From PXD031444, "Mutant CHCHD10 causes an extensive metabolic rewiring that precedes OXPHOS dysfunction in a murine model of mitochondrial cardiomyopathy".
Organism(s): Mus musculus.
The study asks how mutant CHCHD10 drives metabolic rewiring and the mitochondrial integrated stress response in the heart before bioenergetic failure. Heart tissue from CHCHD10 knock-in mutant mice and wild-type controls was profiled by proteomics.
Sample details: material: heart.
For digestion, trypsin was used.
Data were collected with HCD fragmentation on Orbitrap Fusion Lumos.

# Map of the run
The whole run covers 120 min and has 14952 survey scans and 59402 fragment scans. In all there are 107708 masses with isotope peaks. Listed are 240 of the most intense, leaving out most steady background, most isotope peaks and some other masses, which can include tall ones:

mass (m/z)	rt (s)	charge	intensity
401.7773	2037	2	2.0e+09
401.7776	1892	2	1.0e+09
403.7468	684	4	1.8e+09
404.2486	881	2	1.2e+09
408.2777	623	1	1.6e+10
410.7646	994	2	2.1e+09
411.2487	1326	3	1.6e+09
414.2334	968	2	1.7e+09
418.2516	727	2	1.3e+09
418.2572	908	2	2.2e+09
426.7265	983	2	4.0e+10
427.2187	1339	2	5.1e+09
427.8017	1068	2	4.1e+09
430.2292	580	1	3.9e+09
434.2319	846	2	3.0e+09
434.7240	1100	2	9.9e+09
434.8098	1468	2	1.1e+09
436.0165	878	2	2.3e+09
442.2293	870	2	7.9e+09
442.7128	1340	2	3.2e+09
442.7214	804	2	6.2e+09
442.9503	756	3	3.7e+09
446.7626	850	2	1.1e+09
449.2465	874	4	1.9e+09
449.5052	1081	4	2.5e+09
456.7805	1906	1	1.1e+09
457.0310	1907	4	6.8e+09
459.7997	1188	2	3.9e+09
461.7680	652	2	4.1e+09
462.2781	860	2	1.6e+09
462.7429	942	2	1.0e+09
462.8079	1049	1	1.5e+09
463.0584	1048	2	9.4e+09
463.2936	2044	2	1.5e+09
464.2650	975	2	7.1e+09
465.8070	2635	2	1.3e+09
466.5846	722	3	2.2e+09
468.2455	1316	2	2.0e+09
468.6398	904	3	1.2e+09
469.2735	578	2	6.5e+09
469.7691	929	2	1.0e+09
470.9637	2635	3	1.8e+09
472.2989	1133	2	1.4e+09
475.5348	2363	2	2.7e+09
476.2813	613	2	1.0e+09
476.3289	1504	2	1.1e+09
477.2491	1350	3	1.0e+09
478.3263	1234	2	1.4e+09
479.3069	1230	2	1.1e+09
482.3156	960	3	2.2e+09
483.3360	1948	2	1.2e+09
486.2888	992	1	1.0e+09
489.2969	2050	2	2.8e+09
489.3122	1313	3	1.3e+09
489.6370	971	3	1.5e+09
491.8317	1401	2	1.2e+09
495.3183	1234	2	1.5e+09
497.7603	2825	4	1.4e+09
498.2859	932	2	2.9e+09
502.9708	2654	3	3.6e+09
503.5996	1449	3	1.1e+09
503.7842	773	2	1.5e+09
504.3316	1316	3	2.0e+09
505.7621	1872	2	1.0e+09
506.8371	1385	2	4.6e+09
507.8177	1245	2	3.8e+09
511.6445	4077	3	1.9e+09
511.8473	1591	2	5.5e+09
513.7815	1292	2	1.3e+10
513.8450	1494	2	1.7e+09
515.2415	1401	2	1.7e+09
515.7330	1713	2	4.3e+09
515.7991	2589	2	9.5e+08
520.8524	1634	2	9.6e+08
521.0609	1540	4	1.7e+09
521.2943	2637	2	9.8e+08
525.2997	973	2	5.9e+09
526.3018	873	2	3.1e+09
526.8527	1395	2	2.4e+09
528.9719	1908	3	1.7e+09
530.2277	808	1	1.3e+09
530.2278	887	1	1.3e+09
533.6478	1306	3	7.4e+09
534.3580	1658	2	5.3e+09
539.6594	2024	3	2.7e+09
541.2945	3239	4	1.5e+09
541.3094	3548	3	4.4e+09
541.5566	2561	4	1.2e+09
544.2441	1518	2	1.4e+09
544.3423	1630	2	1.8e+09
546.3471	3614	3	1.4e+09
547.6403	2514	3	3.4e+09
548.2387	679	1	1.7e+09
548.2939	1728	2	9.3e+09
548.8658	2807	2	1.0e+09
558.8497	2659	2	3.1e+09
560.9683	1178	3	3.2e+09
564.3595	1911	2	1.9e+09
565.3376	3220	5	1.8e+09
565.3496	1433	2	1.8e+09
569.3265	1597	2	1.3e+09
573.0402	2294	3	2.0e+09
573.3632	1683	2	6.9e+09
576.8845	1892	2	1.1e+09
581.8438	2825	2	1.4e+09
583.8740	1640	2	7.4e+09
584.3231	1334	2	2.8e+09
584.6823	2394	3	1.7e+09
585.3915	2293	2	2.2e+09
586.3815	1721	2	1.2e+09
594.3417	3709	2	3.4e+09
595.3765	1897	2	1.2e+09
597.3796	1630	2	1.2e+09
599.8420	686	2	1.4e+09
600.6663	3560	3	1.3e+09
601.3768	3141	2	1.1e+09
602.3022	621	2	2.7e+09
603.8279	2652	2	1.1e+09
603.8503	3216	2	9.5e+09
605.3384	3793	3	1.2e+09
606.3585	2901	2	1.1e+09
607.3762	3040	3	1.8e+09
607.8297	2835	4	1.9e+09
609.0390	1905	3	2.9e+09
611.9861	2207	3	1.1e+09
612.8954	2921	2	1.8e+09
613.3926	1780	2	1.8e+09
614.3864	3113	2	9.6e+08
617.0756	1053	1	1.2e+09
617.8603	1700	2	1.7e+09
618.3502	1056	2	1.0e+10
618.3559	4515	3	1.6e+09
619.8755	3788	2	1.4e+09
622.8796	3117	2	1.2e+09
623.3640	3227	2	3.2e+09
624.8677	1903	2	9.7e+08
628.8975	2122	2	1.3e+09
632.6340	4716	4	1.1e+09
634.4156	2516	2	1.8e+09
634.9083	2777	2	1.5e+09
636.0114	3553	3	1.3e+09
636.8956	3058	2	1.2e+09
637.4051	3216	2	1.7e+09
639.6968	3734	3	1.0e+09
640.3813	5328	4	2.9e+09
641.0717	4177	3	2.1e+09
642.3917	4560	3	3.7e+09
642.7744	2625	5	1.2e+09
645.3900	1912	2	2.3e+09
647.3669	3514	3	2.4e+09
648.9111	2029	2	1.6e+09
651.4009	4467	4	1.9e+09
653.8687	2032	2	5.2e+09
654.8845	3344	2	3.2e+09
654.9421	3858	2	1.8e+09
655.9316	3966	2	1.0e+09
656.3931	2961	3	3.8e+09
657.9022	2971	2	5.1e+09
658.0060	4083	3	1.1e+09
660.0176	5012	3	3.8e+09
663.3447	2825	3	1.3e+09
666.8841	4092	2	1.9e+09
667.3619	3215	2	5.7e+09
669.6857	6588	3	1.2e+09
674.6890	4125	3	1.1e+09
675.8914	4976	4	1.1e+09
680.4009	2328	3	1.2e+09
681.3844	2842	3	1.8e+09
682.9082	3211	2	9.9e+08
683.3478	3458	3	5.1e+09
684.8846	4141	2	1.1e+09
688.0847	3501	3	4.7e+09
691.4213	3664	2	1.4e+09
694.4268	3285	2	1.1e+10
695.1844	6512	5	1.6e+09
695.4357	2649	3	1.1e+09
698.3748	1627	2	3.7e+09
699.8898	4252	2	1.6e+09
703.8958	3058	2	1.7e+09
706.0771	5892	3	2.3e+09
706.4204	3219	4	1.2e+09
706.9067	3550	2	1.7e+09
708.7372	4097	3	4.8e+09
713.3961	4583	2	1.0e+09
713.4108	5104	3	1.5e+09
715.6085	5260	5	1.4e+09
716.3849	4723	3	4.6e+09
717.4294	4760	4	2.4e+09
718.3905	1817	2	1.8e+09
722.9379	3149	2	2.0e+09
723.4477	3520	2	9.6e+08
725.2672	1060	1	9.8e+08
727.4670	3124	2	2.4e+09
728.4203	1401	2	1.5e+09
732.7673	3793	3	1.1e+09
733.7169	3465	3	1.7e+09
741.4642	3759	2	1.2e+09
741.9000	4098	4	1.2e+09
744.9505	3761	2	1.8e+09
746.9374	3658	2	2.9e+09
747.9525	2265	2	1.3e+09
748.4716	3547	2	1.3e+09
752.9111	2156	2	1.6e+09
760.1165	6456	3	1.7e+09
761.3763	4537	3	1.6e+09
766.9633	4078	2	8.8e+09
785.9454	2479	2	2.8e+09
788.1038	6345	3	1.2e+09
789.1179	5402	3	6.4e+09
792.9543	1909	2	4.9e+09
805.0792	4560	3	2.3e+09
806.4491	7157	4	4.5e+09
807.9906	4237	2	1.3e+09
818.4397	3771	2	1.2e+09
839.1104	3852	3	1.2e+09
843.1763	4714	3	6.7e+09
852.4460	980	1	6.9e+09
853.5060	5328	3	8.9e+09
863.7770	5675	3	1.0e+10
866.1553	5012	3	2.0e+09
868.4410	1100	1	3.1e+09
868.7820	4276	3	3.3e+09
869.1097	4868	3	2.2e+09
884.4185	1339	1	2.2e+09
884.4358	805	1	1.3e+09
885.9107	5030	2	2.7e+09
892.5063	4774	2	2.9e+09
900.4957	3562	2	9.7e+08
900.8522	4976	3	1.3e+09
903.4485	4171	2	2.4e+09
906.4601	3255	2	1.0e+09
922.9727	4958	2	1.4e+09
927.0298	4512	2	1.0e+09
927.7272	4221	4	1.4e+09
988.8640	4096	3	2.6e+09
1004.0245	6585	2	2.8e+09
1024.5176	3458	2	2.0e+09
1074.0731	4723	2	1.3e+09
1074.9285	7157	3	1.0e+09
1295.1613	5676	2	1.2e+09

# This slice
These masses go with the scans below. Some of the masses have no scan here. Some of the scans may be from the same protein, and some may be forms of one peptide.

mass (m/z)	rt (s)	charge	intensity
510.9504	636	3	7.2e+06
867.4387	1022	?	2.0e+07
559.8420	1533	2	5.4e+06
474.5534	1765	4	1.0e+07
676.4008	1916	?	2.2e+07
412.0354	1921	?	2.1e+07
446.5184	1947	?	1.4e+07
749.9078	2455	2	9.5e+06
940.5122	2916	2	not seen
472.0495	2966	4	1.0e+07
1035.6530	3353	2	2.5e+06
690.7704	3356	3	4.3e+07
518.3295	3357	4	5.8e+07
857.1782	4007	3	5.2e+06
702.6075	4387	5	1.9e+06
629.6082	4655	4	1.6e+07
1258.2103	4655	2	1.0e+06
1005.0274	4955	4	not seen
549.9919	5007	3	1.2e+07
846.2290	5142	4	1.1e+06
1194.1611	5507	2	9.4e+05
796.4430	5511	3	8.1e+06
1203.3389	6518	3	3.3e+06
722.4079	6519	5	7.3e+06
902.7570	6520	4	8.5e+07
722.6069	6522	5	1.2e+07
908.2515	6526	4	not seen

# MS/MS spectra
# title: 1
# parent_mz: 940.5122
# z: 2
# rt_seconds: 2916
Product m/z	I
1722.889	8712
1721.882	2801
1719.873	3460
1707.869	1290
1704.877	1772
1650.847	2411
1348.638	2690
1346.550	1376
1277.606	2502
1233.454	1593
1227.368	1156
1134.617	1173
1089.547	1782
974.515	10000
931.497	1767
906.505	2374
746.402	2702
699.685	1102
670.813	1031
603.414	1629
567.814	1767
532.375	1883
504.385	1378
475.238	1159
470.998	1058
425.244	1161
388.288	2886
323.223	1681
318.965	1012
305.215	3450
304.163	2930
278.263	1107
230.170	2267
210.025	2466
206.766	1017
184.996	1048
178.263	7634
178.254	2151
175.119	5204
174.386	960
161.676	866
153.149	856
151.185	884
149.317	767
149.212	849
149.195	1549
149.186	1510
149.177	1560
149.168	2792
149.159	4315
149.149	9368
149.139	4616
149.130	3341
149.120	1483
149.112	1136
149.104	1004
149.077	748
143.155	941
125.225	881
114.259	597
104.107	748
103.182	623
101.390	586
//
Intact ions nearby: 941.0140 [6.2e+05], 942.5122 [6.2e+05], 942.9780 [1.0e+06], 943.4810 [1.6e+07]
Identified fragments:
- y8, 974.52
- y1, 175.12
- whole tag, 305.22
- y2, 304.16
- y6, 746.40
- y12, 1348.64
- y11, 1277.61
- b6, 906.51
- b2, 532.38
- y9, 1089.55
- b8++, 567.81
- prec-H2O++, 931.50
- b3, 603.41
- a2, 504.39
- b8, 1134.62
Peptide call: K[TMTpro]VAGMDVELTVEER
Estimated confidence: 0.45
Other possibilities: [TMTpro]-KVAGMDVELTVEER (confidence 0.40); anything else (confidence 0.15)
Too few site-determining ions to place the modification firmly.
Protein: 14-3-3 protein epsilon (Ywhae, P62259)

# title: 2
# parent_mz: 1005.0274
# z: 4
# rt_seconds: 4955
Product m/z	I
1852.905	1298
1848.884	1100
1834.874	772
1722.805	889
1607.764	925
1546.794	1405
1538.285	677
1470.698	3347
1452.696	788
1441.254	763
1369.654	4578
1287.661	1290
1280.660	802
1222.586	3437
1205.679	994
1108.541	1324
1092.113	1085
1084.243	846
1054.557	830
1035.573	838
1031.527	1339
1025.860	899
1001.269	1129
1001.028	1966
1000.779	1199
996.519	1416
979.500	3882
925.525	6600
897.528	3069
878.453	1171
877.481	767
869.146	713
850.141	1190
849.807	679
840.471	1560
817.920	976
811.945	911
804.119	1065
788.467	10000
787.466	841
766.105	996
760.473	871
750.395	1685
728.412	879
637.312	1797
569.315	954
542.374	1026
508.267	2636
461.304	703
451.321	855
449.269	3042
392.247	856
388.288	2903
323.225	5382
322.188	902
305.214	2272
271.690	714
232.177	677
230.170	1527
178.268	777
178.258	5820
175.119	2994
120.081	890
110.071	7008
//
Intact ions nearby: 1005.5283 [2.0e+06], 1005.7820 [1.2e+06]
Identified fragments:
- imm. H, 110.07
- y10, 1369.65
- y7, 979.50
- y9, 1222.59
- y11, 1470.70
- y1, 175.12
- y3, 508.27
- whole tag, 305.21
- prec-NH3++++ isotope, 1001.03
- y4, 637.31
- y5, 750.40
- y8, 1108.54
- prec-NH3++++, 1000.78
- b17+++ isotope, 850.14
- y6, 878.45
- b14++, 1092.11
- b16+++, 804.12
- b15+++, 766.11
- b16++, 1205.68
- y12, 1607.76
- y2, 322.19
- imm. F, 120.08
- b14+++, 728.41
- b13++, 1035.57
- y11-H2O, 1452.70
- b17+++, 849.81
Peptide call: [TMTpro]-C[Carbamidomethyl]VIK[TMTpro]HPN[Ammonia-loss]GTQETILLNHTFNETQIEWFR
Estimated confidence: 0.45
Other possibilities: [TMTpro]-C[Carbamidomethyl]VIK[TMTpro]HPNGTQ[Ammonia-loss]ETILLNHTFNETQIEWFR (confidence 0.25); anything else (confidence 0.30)
Too few site-determining ions to place the modification firmly.
Protein: Aconitate hydratase, mitochondrial (Aco2, Q99KI0), if the peptide is right

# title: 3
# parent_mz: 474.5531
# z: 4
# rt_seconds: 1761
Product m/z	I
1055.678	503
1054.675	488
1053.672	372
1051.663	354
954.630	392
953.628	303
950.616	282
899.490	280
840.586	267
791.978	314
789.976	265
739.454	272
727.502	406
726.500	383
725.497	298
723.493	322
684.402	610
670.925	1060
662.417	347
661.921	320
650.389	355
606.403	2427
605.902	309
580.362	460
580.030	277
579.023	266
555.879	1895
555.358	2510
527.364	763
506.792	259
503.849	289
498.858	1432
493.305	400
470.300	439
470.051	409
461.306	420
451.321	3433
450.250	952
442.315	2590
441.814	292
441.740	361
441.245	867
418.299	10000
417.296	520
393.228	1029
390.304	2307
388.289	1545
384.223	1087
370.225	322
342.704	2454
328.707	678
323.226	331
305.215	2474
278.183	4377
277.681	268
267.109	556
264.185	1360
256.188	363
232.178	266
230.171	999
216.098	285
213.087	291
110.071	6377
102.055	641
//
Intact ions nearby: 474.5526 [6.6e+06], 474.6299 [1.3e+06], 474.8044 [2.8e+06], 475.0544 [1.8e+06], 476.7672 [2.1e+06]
Identified fragments:
- b1, 418.30
- imm. H, 110.07
- b2++, 278.18
- y1, 451.32
- y2++, 442.32
- b2, 555.36
- whole tag, 305.22
- b3++, 342.70
- y5++, 606.40
- a1, 390.30
- y4++, 555.88
- y3++, 498.86
- b4-H2O++, 384.22
- y6++, 670.93
- b4++, 393.23
- b5++, 450.25
- b5-H2O++, 441.25
- a2, 527.36
- imm. E, 102.06
- b3, 684.40
- internal HE, 267.11
- prec-NH3++++, 470.30
- prec-H2O++++, 470.05
- y7+++, 493.31
- b5-NH3++, 441.74
- y6-NH3++, 662.42
- y6-H2O++, 661.92
- internal TN, 216.10
- b5, 899.49
- y7++, 739.45
- b6++, 506.79
Peptide call: [TMTpro]-IHETNLK[TMTpro]K[TMTpro]
Estimated confidence: 0.99
Protein: Aconitate hydratase, mitochondrial (Aco2, Q99KI0)

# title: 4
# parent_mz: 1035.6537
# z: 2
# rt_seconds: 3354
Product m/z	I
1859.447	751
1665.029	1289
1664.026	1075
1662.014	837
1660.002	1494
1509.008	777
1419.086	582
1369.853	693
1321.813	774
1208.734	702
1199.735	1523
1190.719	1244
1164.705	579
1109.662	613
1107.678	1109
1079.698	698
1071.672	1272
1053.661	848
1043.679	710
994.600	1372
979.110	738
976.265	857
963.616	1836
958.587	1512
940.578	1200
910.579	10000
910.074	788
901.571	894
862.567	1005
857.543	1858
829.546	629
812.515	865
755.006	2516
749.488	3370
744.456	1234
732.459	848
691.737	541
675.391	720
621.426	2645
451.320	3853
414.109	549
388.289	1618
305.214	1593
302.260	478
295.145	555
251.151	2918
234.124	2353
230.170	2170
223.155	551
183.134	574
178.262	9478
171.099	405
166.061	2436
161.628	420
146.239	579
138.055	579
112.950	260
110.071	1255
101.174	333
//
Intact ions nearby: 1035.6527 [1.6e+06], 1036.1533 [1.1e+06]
Identified fragments:
- y11++, 910.58
- y1, 451.32
- y4, 749.49
- b2, 251.15
- y3, 621.43
- y8++, 755.01
- internal PVDK[TMTpro]L, 857.54
- y6, 963.62
- whole tag, 305.21
- internal PVDK[TMTpro]LT, 958.59
- b6, 994.60
- imm. H, 110.07
- b8-H2O, 1190.72
- internal PVDK[TMTpro], 744.46
- b7, 1107.68
- y5, 862.57
- y11-H2O++, 901.57
- y9++, 812.52
- y4-NH3, 732.46
- y8, 1509.01
- b9, 1321.81
- y12++, 979.11
- b8, 1208.73
- a2, 223.16
Peptide call: IHPVDK[TMTpro]LTIQGLK[TMTpro]
Estimated confidence: 0.99
Protein: Aconitate hydratase, mitochondrial (Aco2, Q99KI0)

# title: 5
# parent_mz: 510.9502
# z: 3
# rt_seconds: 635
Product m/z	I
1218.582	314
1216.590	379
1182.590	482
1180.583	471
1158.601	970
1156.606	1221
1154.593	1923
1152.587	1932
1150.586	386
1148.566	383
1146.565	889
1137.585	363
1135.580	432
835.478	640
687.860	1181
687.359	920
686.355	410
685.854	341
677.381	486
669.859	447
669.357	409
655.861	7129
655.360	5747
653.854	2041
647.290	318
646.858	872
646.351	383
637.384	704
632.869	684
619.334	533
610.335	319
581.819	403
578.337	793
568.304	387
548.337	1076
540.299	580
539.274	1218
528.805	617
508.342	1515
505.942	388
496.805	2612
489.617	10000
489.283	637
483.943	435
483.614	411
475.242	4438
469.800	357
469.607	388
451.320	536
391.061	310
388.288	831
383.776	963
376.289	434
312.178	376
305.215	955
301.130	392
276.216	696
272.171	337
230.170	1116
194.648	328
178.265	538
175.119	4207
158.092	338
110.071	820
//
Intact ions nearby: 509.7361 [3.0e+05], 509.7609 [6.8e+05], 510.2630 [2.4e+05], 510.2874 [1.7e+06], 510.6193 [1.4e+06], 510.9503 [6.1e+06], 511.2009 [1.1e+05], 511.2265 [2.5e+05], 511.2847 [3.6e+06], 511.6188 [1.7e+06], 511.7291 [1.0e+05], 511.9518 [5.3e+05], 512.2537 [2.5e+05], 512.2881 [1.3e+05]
Identified fragments:
- prec-CH4SO+++, 489.62
- y3, 475.24
- y1, 175.12
- whole tag, 305.22
- imm. H, 110.07
- b4++, 528.81
- y6++, 540.30
- b6-H2O++, 669.86
- y2, 312.18
- y1-NH3, 158.09
- b5++, 610.34
- y5, 647.29
Peptide call: [TMTpro]-M[Oxidation]K[TMTpro]GDYHR
Estimated confidence: 0.98
Protein: 14-3-3 protein epsilon (Ywhae, P62259)

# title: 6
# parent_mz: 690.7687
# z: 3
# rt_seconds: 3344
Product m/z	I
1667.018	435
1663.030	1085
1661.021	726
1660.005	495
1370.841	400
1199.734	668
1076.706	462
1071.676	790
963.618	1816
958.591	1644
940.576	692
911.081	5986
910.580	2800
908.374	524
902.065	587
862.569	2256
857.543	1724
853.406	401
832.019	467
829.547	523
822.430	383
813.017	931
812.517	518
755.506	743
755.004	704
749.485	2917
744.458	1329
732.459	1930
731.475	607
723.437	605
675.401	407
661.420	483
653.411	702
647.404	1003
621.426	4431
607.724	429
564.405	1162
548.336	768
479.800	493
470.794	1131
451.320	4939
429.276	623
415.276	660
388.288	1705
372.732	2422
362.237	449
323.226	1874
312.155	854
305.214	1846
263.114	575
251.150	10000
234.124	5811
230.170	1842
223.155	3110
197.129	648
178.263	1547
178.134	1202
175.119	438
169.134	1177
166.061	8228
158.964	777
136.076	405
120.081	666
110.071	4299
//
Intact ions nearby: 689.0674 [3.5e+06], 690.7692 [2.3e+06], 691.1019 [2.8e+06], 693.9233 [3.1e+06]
Same neutral mass as scan 4, at another charge and at about the same time. Recurring here: scan 4's y1, y3, y4, y5, y6, y8++, y9++ and y11++.
Identified fragments:
- b2, 251.15
- y11++ isotope, 911.08
- y1, 451.32
- y3, 621.43
- imm. H, 110.07
- a2, 223.16
- y4, 749.49
- y11++, 910.58
- y5, 862.57
- y4-NH3, 732.46
- whole tag, 305.21
- y6, 963.62
- internal PVDK[TMTpro]L, 857.54
- internal PVDK[TMTpro]LT, 958.59
- internal PVDK[TMTpro], 744.46
- internal PV-CO, 169.13
- y2, 564.41
- internal VDK[TMTpro], 647.40
- y9++ isotope, 813.02
- internal PVD, 312.16
- internal DK[TMTpro], 548.34
- y8++ isotope, 755.51
- y8++, 755.00
- internal PV, 197.13
- y4-H2O, 731.48
- y11-NH3++, 902.07
- y9++, 812.52
- internal DK[TMTpro]L, 661.42
- y7, 1076.71
Peptide call: IHPVDK[TMTpro]LTIQGLK[TMTpro]
Estimated confidence: 0.99
Protein: Aconitate hydratase, mitochondrial (Aco2, Q99KI0)

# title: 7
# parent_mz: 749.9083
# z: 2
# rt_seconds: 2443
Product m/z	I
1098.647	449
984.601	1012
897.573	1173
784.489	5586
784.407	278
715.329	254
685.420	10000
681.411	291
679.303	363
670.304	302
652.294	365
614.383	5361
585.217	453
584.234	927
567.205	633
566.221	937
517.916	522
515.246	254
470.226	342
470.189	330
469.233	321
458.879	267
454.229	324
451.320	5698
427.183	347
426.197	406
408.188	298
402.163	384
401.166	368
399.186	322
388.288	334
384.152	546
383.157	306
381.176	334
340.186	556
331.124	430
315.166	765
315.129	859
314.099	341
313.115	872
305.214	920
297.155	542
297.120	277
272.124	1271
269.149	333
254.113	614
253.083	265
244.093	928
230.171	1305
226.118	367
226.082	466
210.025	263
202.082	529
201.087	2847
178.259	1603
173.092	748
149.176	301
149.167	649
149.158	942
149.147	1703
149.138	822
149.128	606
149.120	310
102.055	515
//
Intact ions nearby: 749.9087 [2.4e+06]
Identified fragments:
- y3, 685.42
- y1, 451.32
- y4, 784.49
- y2, 614.38
- b2, 201.09
- b3, 272.12
- y5, 897.57
- y6, 984.60
- internal EN, 244.09
- b6-H2O, 584.23
- whole tag, 305.21
- internal ENS-H2O, 313.12
- internal AEN, 315.13
- internal NSL, 315.17
- a2, 173.09
- b3-H2O, 254.11
- internal NSL-H2O, 297.16
- internal NS, 202.08
- a1, 102.06
- internal EN-H2O, 226.08
- b6-NH3, 585.22
- y7, 1098.65
- internal ENS, 331.12
- internal AENS, 402.16
- b4, 401.17
- b4-H2O, 383.16
- internal AEN-H2O, 297.12
- b7, 715.33
Peptide call: EAAENSLVAYK[TMTpro]
Estimated confidence: 0.99
Protein: 14-3-3 protein epsilon (Ywhae, P62259)

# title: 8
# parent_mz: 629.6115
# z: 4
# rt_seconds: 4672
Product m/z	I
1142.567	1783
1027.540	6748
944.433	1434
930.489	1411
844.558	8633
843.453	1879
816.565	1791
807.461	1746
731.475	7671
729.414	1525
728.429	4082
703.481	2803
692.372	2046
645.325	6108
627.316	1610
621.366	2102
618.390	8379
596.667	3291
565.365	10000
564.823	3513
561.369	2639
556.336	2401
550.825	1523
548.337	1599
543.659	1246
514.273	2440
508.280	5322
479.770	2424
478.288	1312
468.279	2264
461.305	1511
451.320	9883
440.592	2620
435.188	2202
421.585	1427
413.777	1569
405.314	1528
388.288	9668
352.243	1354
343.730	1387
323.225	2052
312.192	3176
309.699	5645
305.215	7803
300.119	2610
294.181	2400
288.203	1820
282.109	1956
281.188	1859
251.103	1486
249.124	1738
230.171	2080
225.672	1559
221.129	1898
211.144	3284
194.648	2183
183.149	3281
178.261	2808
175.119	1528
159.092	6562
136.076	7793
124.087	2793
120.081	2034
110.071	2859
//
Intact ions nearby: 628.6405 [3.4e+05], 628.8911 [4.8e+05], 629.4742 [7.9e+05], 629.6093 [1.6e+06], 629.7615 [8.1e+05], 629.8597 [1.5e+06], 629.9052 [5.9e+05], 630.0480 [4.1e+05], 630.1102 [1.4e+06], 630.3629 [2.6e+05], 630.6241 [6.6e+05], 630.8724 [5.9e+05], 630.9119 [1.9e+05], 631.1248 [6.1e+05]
Identified fragments:
- y2, 565.37
- y1, 451.32
- b5, 844.56
- b3, 618.39
- whole tag, 305.22
- imm. Y, 136.08
- b4, 731.48
- y6, 1027.54
- internal PLTFAD, 645.33
- b3++, 309.70
- y3, 728.43
- internal LP, 211.14
- internal LP-CO, 183.15
- internal PLT, 312.19
- a4, 703.48
- b2, 561.37
- internal DPS, 300.12
- y6++, 514.27
- internal PLT-H2O, 294.18
- internal TFAD, 435.19
- imm. F, 120.08
- internal DPS-H2O, 282.11
- internal TF-CO, 221.13
- y4, 843.45
- b2++, 281.19
- a5, 816.57
- y7, 1142.57
- internal TF, 249.12
- y2-NH3, 548.34
- b5-H2O++, 413.78
- a1, 405.31
- y5, 930.49
Peptide call: K[TMTpro]QGLLPLTFADPSDYNK[TMTpro]
Estimated confidence: 0.75
Other possibilities: [TMTpro]-KQGLLPLTFADPSDYNK[TMTpro] (confidence 0.10)
Too few site-determining ions to place the modification firmly.
Protein: Aconitate hydratase, mitochondrial (Aco2, Q99KI0)

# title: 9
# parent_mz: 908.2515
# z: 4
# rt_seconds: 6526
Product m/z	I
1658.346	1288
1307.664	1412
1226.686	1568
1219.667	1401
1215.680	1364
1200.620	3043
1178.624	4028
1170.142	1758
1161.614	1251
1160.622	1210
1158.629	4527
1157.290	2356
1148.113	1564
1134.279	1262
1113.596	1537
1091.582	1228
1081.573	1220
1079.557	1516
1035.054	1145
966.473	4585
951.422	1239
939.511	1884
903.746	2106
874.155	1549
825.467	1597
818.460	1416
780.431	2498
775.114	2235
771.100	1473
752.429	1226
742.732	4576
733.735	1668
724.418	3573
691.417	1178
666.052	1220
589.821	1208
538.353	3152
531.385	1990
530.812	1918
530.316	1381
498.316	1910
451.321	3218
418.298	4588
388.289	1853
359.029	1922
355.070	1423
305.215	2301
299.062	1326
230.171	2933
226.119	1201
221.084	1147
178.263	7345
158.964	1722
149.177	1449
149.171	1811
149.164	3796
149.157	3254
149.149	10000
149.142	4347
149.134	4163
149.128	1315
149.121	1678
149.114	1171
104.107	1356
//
Identified fragments:
- b1, 418.30
- b5, 966.47
- b13+++, 742.73
- y9, 1178.62
- y4, 724.42
- y1, 451.32
- y2, 538.35
- b14+++, 780.43
- whole tag, 305.22
- y16+++, 775.11
- prec-H2O++++, 903.75
- b2, 531.39
- y6, 939.51
- b14++, 1170.14
- y5, 825.47
- b15++, 1226.69
- b17+++, 874.16
- b13++, 1113.60
- b6, 1079.56
- b8, 1307.66
- y17++, 1219.67
- y9-NH3, 1161.61
- y8, 1081.57
- y9-H2O, 1160.62
- y9++, 589.82
- b3, 691.42
Peptide call: [TMTpro]-LIC[Carbamidomethyl]C[Carbamidomethyl]DILDVLDK[TMTpro]HLIPAANTGESK[TMTpro], carrying a sodium ion in place of a proton (+21.982 Da) at an undetermined site
Estimated confidence: 0.90
Protein: 14-3-3 protein epsilon (Ywhae, P62259)

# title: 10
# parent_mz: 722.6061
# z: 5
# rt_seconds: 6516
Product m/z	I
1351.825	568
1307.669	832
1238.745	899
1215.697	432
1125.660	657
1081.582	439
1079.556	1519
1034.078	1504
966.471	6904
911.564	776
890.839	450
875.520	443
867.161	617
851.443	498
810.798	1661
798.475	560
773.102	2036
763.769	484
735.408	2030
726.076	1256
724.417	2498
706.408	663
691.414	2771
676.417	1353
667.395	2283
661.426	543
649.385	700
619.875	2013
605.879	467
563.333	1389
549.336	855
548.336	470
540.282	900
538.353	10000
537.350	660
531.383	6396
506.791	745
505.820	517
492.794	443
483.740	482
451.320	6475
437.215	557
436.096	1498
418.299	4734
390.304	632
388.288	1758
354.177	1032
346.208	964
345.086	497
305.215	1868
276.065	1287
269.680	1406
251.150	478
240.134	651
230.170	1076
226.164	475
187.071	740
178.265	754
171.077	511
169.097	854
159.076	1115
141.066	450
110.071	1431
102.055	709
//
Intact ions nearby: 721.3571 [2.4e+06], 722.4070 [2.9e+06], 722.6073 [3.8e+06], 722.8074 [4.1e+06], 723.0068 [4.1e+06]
Identified fragments:
- y2, 538.35
- b5, 966.47
- y1, 451.32
- b2, 531.38
- b1, 418.30
- b3, 691.41
- y4, 724.42
- y3, 667.40
- b14+++, 773.10
- b13+++, 735.41
- whole tag, 305.22
- b15+++, 810.80
- b6, 1079.56
- b12++, 1034.08
- internal C[Carbamidomethyl]C[Carbamidomethyl]D, 436.10
- imm. H, 110.07
- y2++, 269.68
- internal C[Carbamidomethyl]D, 276.07
- internal TG, 159.08
- internal PAAN, 354.18
- internal DK[TMTpro] isotope, 549.34
- internal PA, 169.10
- b8, 1307.67
- internal GE, 187.07
- imm. E, 102.06
- y3-H2O, 649.39
- y4-H2O, 706.41
- internal PAA, 240.13
- a1, 390.30
- internal LDK[TMTpro]H, 798.48
- b4, 851.44
- internal HL, 251.15
- y1++, 226.16
- internal DK[TMTpro], 548.34
- internal TG-H2O, 141.07
- y8, 1081.58
- b15++, 1215.70
Peptide call: [TMTpro]-LIC[Carbamidomethyl]C[Carbamidomethyl]DILDVLDK[TMTpro]HLIPAANTGESK[TMTpro] isolated at M+1
Estimated confidence: 0.98
Protein: 14-3-3 protein epsilon (Ywhae, P62259)

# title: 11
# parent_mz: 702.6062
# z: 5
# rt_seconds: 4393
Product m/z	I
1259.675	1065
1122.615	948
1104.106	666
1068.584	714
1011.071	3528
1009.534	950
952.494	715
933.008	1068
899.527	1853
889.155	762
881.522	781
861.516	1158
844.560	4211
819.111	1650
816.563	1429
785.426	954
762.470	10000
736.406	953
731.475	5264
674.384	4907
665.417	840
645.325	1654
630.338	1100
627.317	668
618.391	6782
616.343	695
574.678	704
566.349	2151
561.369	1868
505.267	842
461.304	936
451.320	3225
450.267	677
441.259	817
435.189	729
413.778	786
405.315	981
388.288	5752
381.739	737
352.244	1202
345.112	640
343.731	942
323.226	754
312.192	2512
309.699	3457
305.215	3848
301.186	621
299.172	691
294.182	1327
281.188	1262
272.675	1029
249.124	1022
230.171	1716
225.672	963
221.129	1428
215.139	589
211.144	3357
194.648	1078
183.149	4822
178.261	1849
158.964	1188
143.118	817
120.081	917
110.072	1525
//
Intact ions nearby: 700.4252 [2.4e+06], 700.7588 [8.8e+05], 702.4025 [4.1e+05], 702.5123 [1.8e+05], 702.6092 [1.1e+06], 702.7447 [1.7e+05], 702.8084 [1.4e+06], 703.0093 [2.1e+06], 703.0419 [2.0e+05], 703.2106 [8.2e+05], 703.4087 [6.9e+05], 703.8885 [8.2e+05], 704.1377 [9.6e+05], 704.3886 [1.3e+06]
Identified fragments:
- y4, 762.47
- b3, 618.39
- b4, 731.48
- y12+++, 674.38
- internal LP-CO, 183.15
- b5, 844.56
- whole tag, 305.22
- y12++, 1011.07
- b3++, 309.70
- internal LP, 211.14
- y1, 451.32
- internal PLT, 312.19
- y2, 566.35
- b2, 561.37
- y5, 899.53
- internal PLTFAD, 645.33
- y16+++, 819.11
- imm. H, 110.07
- a5, 816.56
- internal TF-CO, 221.13
- internal PLT-H2O, 294.18
- b2++, 281.19
- y9++, 861.52
- b2-NH3++, 272.68
- internal TF, 249.12
- a1, 405.32
- y15+++, 785.43
- y14+++, 736.41
- internal PSDYNK[TMTpro], 1009.53
- imm. F, 120.08
- y3, 665.42
- y5-H2O++, 441.26
- b5-H2O++, 413.78
- y5-H2O, 881.52
- y18+++, 889.16
- y4++, 381.74
- internal TFAD, 435.19
- y13++, 1068.58
- y9+++, 574.68
- internal QGL, 299.17
- y5++, 450.27
- y14++, 1104.11
- b3-NH3++, 301.19
- internal LT, 215.14
Peptide call: K[TMTpro]QGLLPLTFADPSDYNK[TMTpro]IHPVDK[TMTpro]
Estimated confidence: 0.99
Protein: Aconitate hydratase, mitochondrial (Aco2, Q99KI0)

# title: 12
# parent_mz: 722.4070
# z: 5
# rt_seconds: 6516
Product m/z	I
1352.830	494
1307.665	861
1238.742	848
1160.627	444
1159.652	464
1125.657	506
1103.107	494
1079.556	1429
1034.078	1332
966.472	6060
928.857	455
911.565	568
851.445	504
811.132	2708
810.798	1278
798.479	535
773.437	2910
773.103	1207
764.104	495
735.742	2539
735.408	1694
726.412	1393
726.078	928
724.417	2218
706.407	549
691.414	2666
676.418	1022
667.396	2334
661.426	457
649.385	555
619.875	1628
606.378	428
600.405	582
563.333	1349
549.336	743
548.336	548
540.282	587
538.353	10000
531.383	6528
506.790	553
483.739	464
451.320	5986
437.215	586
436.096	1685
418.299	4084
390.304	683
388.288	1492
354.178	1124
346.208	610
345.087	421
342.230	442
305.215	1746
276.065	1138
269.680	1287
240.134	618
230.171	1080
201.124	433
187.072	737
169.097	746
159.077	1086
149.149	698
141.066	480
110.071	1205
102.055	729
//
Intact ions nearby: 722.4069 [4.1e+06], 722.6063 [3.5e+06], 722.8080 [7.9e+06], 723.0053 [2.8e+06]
Compared with scan 9, this peptide measures about 21.98 Da lighter. The peaks in common include scan 9's b2, b3, b5, b6, b8, y1, y2 and y4. Moved by the same mass, divided by the ion's charge: that scan's b13+++ to 735.41, b14+++ to 773.10.
Identified fragments:
- y2, 538.35
- b2, 531.38
- b5, 966.47
- y1, 451.32
- b1, 418.30
- b14+++ isotope, 773.44
- b15+++ isotope, 811.13
- b3, 691.41
- b13+++ isotope, 735.74
- y3, 667.40
- y4, 724.42
- whole tag, 305.22
- b13+++, 735.41
- internal C[Carbamidomethyl]C[Carbamidomethyl]D, 436.10
- b6, 1079.56
- b12++, 1034.08
- y2++, 269.68
- b15+++, 810.80
- b14+++, 773.10
- imm. H, 110.07
- internal C[Carbamidomethyl]D, 276.07
- internal PAAN, 354.18
- internal TG, 159.08
- b8, 1307.67
- internal PA, 169.10
- internal GE, 187.07
- imm. E, 102.06
- a1, 390.30
- internal PAA, 240.13
- y3-H2O, 649.39
- y4-H2O, 706.41
- internal DK[TMTpro], 548.34
- internal LDK[TMTpro]H, 798.48
- b4, 851.45
- internal TG-H2O, 141.07
- internal LDK[TMTpro], 661.43
- y9-H2O, 1160.63
Peptide call: [TMTpro]-LIC[Carbamidomethyl]C[Carbamidomethyl]DILDVLDK[TMTpro]HLIPAANTGESK[TMTpro]
Estimated confidence: 0.99
Protein: 14-3-3 protein epsilon (Ywhae, P62259)

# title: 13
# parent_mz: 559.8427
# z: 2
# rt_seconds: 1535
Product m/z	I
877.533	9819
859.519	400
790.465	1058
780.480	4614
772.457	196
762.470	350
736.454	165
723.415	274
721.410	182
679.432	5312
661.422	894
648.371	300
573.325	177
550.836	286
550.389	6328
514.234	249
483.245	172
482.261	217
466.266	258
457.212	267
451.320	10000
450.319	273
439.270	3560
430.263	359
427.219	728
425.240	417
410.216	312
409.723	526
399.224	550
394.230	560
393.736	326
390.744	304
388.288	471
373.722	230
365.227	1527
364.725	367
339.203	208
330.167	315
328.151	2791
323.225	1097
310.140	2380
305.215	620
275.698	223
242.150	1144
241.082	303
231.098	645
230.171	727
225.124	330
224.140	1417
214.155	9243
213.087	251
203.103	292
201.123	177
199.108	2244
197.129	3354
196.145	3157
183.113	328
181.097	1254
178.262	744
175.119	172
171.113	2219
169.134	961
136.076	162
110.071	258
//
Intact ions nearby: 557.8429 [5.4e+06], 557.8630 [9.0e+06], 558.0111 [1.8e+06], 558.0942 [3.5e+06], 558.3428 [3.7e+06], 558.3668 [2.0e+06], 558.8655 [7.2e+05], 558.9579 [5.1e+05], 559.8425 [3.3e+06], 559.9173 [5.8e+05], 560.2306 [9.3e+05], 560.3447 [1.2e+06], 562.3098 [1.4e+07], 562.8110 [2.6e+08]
Identified fragments:
- y1, 451.32
- y5, 877.53
- a2, 214.16
- y2, 550.39
- y3, 679.43
- y4, 780.48
- y5++, 439.27
- internal PTE, 328.15
- internal PTE-H2O, 310.14
- internal PT, 199.11
- internal PT-CO, 171.11
- b2-H2O, 224.14
- internal PT-H2O, 181.10
- b2, 242.15
- y3-H2O, 661.42
- internal PTEV, 427.22
- internal TE, 231.10
- whole tag, 305.22
- y5-H2O, 859.52
- y5-H2O++, 430.26
- y4-H2O, 762.47
- b2-NH3, 225.12
- internal TEV, 330.17
- y4++, 390.74
- internal TE-CO, 203.10
- prec-H2O++, 550.84
- internal TE-H2O, 213.09
- b3, 339.20
Peptide call: QIPTEVK[TMTpro]
Estimated confidence: 0.98
Protein: FUN14 domain-containing protein 2 (Fundc2, Q9D6K8)

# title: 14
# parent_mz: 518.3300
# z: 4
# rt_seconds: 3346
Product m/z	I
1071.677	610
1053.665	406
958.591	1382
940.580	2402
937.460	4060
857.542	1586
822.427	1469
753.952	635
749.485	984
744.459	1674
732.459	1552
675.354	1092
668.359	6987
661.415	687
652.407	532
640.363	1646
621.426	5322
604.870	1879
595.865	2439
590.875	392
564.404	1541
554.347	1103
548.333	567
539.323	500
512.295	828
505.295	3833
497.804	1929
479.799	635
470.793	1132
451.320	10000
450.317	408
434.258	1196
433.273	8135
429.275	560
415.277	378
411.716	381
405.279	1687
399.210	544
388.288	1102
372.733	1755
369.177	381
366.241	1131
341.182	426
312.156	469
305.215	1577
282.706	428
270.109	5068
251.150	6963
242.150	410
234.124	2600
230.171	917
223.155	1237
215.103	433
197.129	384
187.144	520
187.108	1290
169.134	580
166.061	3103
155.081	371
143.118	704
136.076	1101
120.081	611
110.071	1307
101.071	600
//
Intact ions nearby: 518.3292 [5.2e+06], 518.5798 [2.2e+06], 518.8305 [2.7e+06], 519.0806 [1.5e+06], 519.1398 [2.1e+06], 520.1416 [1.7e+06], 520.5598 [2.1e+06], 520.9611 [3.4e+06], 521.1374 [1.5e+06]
Same neutral mass as scan 4, in a different charge state and at about the same time. Recurring here: that scan's b2, y1, y3 and y4.
Identified fragments:
- y1, 451.32
- b2, 251.15
- y3, 621.43
- b8-H2O++, 595.87
- b6++, 497.80
- b8++, 604.87
- internal PVDK[TMTpro], 744.46
- internal PVDK[TMTpro]L, 857.54
- whole tag, 305.22
- y4-NH3, 732.46
- y2, 564.40
- internal PVDK[TMTpro]LT, 958.59
- imm. H, 110.07
- a2, 223.16
- b7++, 554.35
- y4, 749.49
- b9++, 661.42
- b11++, 753.95
- imm. Q, 101.07
- b9-H2O++, 652.41
- internal PVD, 312.16
- y2++, 282.71
Peptide call: IHPVDK[TMTpro]LTIQGLK[TMTpro]
Estimated confidence: 0.99
Protein: Aconitate hydratase, mitochondrial (Aco2, Q99KI0)

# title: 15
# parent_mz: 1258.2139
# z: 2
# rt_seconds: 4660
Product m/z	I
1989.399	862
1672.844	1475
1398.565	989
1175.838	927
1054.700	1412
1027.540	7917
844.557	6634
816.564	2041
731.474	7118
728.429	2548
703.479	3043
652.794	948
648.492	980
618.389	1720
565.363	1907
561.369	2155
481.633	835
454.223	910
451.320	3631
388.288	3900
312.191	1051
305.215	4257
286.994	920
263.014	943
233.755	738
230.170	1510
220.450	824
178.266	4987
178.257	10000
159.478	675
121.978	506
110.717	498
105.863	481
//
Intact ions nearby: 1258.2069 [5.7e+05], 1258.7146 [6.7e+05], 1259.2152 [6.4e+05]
Relative to scan 11, this peptide measures about 993.58 Da lighter. Recurring here: scan 11's b2, b3, b4, b5 and y1.
Identified fragments:
- y6, 1027.54
- b4, 731.47
- b5, 844.56
- whole tag, 305.22
- y1, 451.32
- a4, 703.48
- y3, 728.43
- b2, 561.37
- a5, 816.56
- y2, 565.36
- b3, 618.39
- b7, 1054.70
- internal PLT, 312.19
Peptide call: K[TMTpro]QGLLPLTFADPSDYNK[TMTpro]
Estimated confidence: 0.95
Protein: Aconitate hydratase, mitochondrial (Aco2, Q99KI0)

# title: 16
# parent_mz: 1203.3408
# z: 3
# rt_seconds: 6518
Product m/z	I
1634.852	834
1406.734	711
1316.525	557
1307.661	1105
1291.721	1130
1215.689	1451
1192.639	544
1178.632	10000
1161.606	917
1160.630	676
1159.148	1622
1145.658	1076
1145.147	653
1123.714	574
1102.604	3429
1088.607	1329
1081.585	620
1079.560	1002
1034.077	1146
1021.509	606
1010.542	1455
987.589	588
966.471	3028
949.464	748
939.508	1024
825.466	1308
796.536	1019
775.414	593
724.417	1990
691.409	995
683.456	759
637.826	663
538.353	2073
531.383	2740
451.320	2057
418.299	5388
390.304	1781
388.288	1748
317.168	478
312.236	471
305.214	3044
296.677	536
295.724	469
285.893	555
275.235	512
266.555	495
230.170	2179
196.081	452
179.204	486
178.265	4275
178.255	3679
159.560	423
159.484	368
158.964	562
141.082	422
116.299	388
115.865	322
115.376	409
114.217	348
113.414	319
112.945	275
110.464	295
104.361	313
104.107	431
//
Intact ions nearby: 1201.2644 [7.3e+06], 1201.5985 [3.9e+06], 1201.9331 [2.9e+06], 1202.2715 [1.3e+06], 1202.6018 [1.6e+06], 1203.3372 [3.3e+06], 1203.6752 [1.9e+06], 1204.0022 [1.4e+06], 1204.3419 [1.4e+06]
The same neutral mass as scan 12, at another charge and at about the same time. The peaks in common include that scan's b3, b5, b6, b8, b12++, y1, y2 and y4.
Identified fragments:
- y9, 1178.63
- b1, 418.30
- b13++, 1102.60
- whole tag, 305.21
- b5, 966.47
- b2, 531.38
- y2, 538.35
- y1, 451.32
- y4, 724.42
- a1, 390.30
- b14++, 1159.15
- y7, 1010.54
- b15++, 1215.69
- y5, 825.47
- b12++, 1034.08
- y10, 1291.72
- b8, 1307.66
- y6, 939.51
- internal K[TMTpro]HLI, 796.54
- b6, 1079.56
- b3, 691.41
- y9-NH3, 1161.61
- b11, 1634.85
- internal K[TMTpro]HL, 683.46
- b9, 1406.73
- y9-H2O, 1160.63
- y8, 1081.59
- y13++, 987.59
- b7, 1192.64
Peptide call: [TMTpro]-LIC[Carbamidomethyl]C[Carbamidomethyl]DILDVLDK[TMTpro]HLIPAANTGESK[TMTpro]
Estimated confidence: 0.99
Protein: 14-3-3 protein epsilon (Ywhae, P62259)

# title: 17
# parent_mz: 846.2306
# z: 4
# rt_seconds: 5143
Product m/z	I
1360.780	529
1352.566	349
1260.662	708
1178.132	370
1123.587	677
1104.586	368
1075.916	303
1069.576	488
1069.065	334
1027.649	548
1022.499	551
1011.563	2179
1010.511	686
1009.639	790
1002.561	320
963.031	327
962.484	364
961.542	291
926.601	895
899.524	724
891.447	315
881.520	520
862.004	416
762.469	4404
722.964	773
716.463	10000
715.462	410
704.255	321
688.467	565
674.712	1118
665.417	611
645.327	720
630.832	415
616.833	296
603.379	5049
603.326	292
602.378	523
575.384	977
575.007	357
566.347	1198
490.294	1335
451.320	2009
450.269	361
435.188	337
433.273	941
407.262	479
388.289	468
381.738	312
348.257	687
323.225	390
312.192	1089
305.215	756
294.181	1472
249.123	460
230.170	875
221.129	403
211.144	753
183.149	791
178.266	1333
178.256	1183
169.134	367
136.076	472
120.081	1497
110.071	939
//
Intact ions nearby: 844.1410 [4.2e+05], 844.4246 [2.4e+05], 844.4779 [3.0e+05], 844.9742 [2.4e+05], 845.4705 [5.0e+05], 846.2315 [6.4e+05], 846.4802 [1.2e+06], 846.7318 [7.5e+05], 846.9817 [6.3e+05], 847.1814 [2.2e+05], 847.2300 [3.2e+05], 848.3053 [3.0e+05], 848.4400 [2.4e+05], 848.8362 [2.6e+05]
Relative to scan 11, this peptide measures about 127.10 Da lighter. The peaks in common include scan 11's y1, y2, y3, y4, y4++, y5 and y5++.
Identified fragments:
- b4, 716.46
- b3, 603.38
- y4, 762.47
- y12++, 1011.56
- y1, 451.32
- imm. F, 120.08
- internal PLT-H2O, 294.18
- b2, 490.29
- y2, 566.35
- y12+++, 674.71
- internal PLT, 312.19
- a3, 575.38
- b1, 433.27
- imm. H, 110.07
- b6, 926.60
- internal LP-CO, 183.15
- b7-H2O, 1009.64
- y7++, 722.96
- whole tag, 305.22
- internal LP, 211.14
- y5, 899.52
- internal PLTFAD, 645.33
- internal PSDYN[Deamidated]K[TMTpro], 1010.51
- y3, 665.42
- a4, 688.47
- b7, 1027.65
- b10, 1360.78
- y5-H2O, 881.52
- imm. Y, 136.08
- internal TF, 249.12
- y9++, 862.00
- internal TF-CO, 221.13
- y15++, 1178.13
- y14++, 1104.59
- y5++, 450.27
- y9+++, 575.01
- internal TFAD, 435.19
- y11++, 963.03
- y12-H2O++, 1002.56
- y4++, 381.74
Peptide call: [TMTpro]-QGLLPLTFADPSDYN[Deamidated]K[TMTpro]IHPVDK[TMTpro]
Estimated confidence: 0.98
Protein: Aconitate hydratase, mitochondrial (Aco2, Q99KI0)

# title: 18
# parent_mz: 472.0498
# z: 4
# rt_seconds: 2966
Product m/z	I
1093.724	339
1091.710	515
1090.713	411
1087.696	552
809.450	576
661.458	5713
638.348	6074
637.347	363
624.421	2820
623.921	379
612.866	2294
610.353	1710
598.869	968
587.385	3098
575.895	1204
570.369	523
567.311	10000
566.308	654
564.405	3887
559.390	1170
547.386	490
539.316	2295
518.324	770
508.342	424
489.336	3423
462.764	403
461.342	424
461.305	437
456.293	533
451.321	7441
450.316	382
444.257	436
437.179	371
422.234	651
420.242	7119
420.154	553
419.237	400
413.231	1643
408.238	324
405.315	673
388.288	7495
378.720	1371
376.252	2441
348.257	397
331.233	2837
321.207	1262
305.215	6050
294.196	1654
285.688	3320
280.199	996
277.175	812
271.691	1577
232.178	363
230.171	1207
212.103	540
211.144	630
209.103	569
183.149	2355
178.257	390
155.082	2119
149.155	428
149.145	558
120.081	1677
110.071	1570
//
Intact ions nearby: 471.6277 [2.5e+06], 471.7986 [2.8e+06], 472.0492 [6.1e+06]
Identified fragments:
- b2, 567.31
- y1, 451.32
- b1, 420.24
- b3, 638.35
- whole tag, 305.22
- y3, 661.46
- y2, 564.41
- internal PGK[TMTpro], 587.39
- y3++, 331.23
- y6++, 624.42
- internal PL-CO, 183.15
- a2, 539.32
- b6++, 612.87
- internal PG, 155.08
- a3, 610.35
- imm. F, 120.08
- y5++, 575.90
- internal PL, 211.14
- y4++, 547.39
Peptide call: [TMTpro]-DFAPGK[TMTpro]PLK[TMTpro]
Estimated confidence: 0.99
Protein: Aconitate hydratase, mitochondrial (Aco2, Q99KI0)

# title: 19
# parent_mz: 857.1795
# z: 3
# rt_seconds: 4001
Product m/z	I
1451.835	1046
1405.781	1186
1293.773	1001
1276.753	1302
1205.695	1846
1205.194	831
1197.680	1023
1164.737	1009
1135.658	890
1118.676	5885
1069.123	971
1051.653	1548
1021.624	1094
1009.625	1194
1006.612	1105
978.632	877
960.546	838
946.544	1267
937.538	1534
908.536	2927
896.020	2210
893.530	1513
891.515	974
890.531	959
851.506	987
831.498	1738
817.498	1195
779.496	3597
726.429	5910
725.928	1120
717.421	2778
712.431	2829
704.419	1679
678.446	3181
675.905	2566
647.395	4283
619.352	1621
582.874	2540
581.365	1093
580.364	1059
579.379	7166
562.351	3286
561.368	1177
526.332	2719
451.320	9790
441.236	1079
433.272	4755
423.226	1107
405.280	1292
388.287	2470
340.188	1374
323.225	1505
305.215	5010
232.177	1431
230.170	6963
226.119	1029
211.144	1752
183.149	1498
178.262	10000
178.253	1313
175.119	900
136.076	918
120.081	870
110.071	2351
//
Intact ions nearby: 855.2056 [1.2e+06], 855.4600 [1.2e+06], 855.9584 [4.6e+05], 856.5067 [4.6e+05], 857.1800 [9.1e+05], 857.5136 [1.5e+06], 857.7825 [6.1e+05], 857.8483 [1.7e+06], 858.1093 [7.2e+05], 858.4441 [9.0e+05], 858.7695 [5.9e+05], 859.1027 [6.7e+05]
Identified fragments:
- y1, 451.32
- y2, 579.38
- b7++, 726.43
- y7, 1118.68
- whole tag, 305.22
- b1, 433.27
- b5++, 647.40
- y4, 779.50
- y2-NH3, 562.35
- y3, 678.45
- y5, 908.54
- b7-H2O++, 717.42
- b3++, 526.33
- b6++, 675.91
- b4++, 582.87
- b10++, 896.02
- internal PL, 211.14
- b9++, 831.50
- b2, 619.35
- b3, 1051.65
- b11-H2O++, 937.54
- internal PL-CO, 183.15
- internal PLE, 340.19
- y9, 1276.75
- a1, 405.28
- b11++, 946.54
- y10, 1405.78
- y2-H2O, 561.37
- y6, 1021.62
- internal TPLE, 441.24
- b4, 1164.74
- b5, 1293.77
- prec-NH3+++, 851.51
- y5-NH3, 891.52
- y13++, 1069.12
- y5-H2O, 890.53
Peptide call: [TMTpro]-QWK[TMTpro]IEGTPLETVQK[TMTpro]
Estimated confidence: 0.99
Protein: NADH dehydrogenase [ubiquinone] 1 beta subcomplex subunit 3 (Ndufb3, Q9CQZ6)

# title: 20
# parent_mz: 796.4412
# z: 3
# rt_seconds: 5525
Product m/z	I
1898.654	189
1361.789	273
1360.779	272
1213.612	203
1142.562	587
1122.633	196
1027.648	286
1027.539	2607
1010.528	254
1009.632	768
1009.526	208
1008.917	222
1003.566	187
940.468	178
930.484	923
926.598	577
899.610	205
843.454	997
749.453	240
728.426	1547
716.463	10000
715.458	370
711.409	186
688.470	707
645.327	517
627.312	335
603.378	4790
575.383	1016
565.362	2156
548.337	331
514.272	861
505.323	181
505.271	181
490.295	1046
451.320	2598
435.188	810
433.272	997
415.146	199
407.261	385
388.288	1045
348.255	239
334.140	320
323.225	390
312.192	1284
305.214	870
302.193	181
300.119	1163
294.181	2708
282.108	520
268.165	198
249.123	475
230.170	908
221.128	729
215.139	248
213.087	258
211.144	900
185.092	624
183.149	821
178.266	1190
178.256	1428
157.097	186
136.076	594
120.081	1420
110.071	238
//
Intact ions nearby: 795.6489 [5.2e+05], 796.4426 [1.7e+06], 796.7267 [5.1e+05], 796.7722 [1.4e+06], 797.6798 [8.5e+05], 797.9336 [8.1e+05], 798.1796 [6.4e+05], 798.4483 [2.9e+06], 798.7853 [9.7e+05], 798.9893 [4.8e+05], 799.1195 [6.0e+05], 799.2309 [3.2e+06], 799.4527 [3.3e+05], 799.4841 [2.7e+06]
Compared with scan 15, this peptide measures about 128.11 Da lighter. Shared peaks include scan 15's y1, y2, y3 and y6. Shifted by that mass: that scan's b5 to 716.46 (b4 here), b7 to 926.60 (b6 here).
Identified fragments:
- b4, 716.46
- b3, 603.38
- internal PLT-H2O, 294.18
- y6, 1027.54
- y1, 451.32
- y2, 565.36
- y3, 728.43
- imm. F, 120.08
- internal PLT, 312.19
- internal DPS, 300.12
- b2, 490.30
- a3, 575.38
- b1, 433.27
- y4, 843.45
- y5, 930.48
- internal LP, 211.14
- whole tag, 305.21
- y6++, 514.27
- internal LP-CO, 183.15
- internal TFAD, 435.19
- b7-H2O, 1009.63
- internal TF-CO, 221.13
- a4, 688.47
- internal PS, 185.09
- imm. Y, 136.08
- y7, 1142.56
- b6, 926.60
- internal DPS-H2O, 282.11
- internal PLTFAD, 645.33
- internal TF, 249.12
- y2-NH3, 548.34
- internal FAD, 334.14
- b7, 1027.65
- b10 isotope, 1361.79
- b10, 1360.78
- internal DP, 213.09
- y6-H2O isotope, 1010.53
- internal LT, 215.14
- y6-H2O, 1009.53
- y8, 1213.61
- internal DPSD, 415.15
- internal PS-CO, 157.10
- y6-H2O++, 505.27
Peptide call: [TMTpro]-QGLLPLTFADPSDYNK[TMTpro]
Estimated confidence: 0.99
Protein: Aconitate hydratase, mitochondrial (Aco2, Q99KI0)

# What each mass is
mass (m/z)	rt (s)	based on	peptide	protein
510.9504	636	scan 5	[TMTpro]-M[Oxidation]K[TMTpro]GDYHR	Ywhae
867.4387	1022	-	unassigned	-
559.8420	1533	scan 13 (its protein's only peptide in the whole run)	QIPTEVK[TMTpro]	Fundc2 (rests on one peptide)
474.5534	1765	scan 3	[TMTpro]-IHETNLK[TMTpro]K[TMTpro]	Aco2
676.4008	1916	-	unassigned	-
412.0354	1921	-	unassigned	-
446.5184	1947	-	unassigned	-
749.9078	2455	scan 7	EAAENSLVAYK[TMTpro]	Ywhae
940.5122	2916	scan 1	K[TMTpro]VAGMDVELTVEER (site uncertain)	Ywhae
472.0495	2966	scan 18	[TMTpro]-DFAPGK[TMTpro]PLK[TMTpro]	Aco2
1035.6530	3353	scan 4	IHPVDK[TMTpro]LTIQGLK[TMTpro]	Aco2
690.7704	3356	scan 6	IHPVDK[TMTpro]LTIQGLK[TMTpro]	Aco2
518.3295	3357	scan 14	IHPVDK[TMTpro]LTIQGLK[TMTpro]	Aco2
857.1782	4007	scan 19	[TMTpro]-QWK[TMTpro]IEGTPLETVQK[TMTpro]	Ndufb3
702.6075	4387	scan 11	K[TMTpro]QGLLPLTFADPSDYNK[TMTpro]IHPVDK[TMTpro]	Aco2
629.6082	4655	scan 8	K[TMTpro]QGLLPLTFADPSDYNK[TMTpro] (site uncertain)	Aco2
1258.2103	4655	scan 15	K[TMTpro]QGLLPLTFADPSDYNK[TMTpro]	Aco2
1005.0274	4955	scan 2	[TMTpro]-C[Carbamidomethyl]VIK[TMTpro]HPN[Ammonia-loss]GTQETILLNHTFNETQIEWFR (only a guess)	Aco2, if the peptide is right
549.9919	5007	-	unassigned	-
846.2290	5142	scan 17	[TMTpro]-QGLLPLTFADPSDYN[Deamidated]K[TMTpro]IHPVDK[TMTpro]	Aco2
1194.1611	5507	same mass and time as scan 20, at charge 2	[TMTpro]-QGLLPLTFADPSDYNK[TMTpro]	Aco2
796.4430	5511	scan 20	[TMTpro]-QGLLPLTFADPSDYNK[TMTpro]	Aco2
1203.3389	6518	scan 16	[TMTpro]-LIC[Carbamidomethyl]C[Carbamidomethyl]DILDVLDK[TMTpro]HLIPAANTGESK[TMTpro]	Ywhae
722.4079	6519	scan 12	[TMTpro]-LIC[Carbamidomethyl]C[Carbamidomethyl]DILDVLDK[TMTpro]HLIPAANTGESK[TMTpro]	Ywhae
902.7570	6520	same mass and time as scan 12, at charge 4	[TMTpro]-LIC[Carbamidomethyl]C[Carbamidomethyl]DILDVLDK[TMTpro]HLIPAANTGESK[TMTpro]	Ywhae
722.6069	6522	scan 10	[TMTpro]-LIC[Carbamidomethyl]C[Carbamidomethyl]DILDVLDK[TMTpro]HLIPAANTGESK[TMTpro] isolated at M+1	Ywhae
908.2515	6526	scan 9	[TMTpro]-LIC[Carbamidomethyl]C[Carbamidomethyl]DILDVLDK[TMTpro]HLIPAANTGESK[TMTpro] and a sodium ion in place of a proton (+21.982 Da), position not fixed by the fragments	Ywhae

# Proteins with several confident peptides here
- Scans 1, 5, 7, 9, 10, 12 and 16: 4 peptides of 14-3-3 protein epsilon (Ywhae, P62259). These scans cover residues 29-42, 95-118, 124-130 and 143-153 of its 255 residues.
- Scans 3, 4, 6, 8, 11, 14, 15, 17, 18 and 20: 7 peptides of Aconitate hydratase, mitochondrial (Aco2, Q99KI0). These scans cover residues 694-739 of its 780 residues. Scan 2 may belong here too.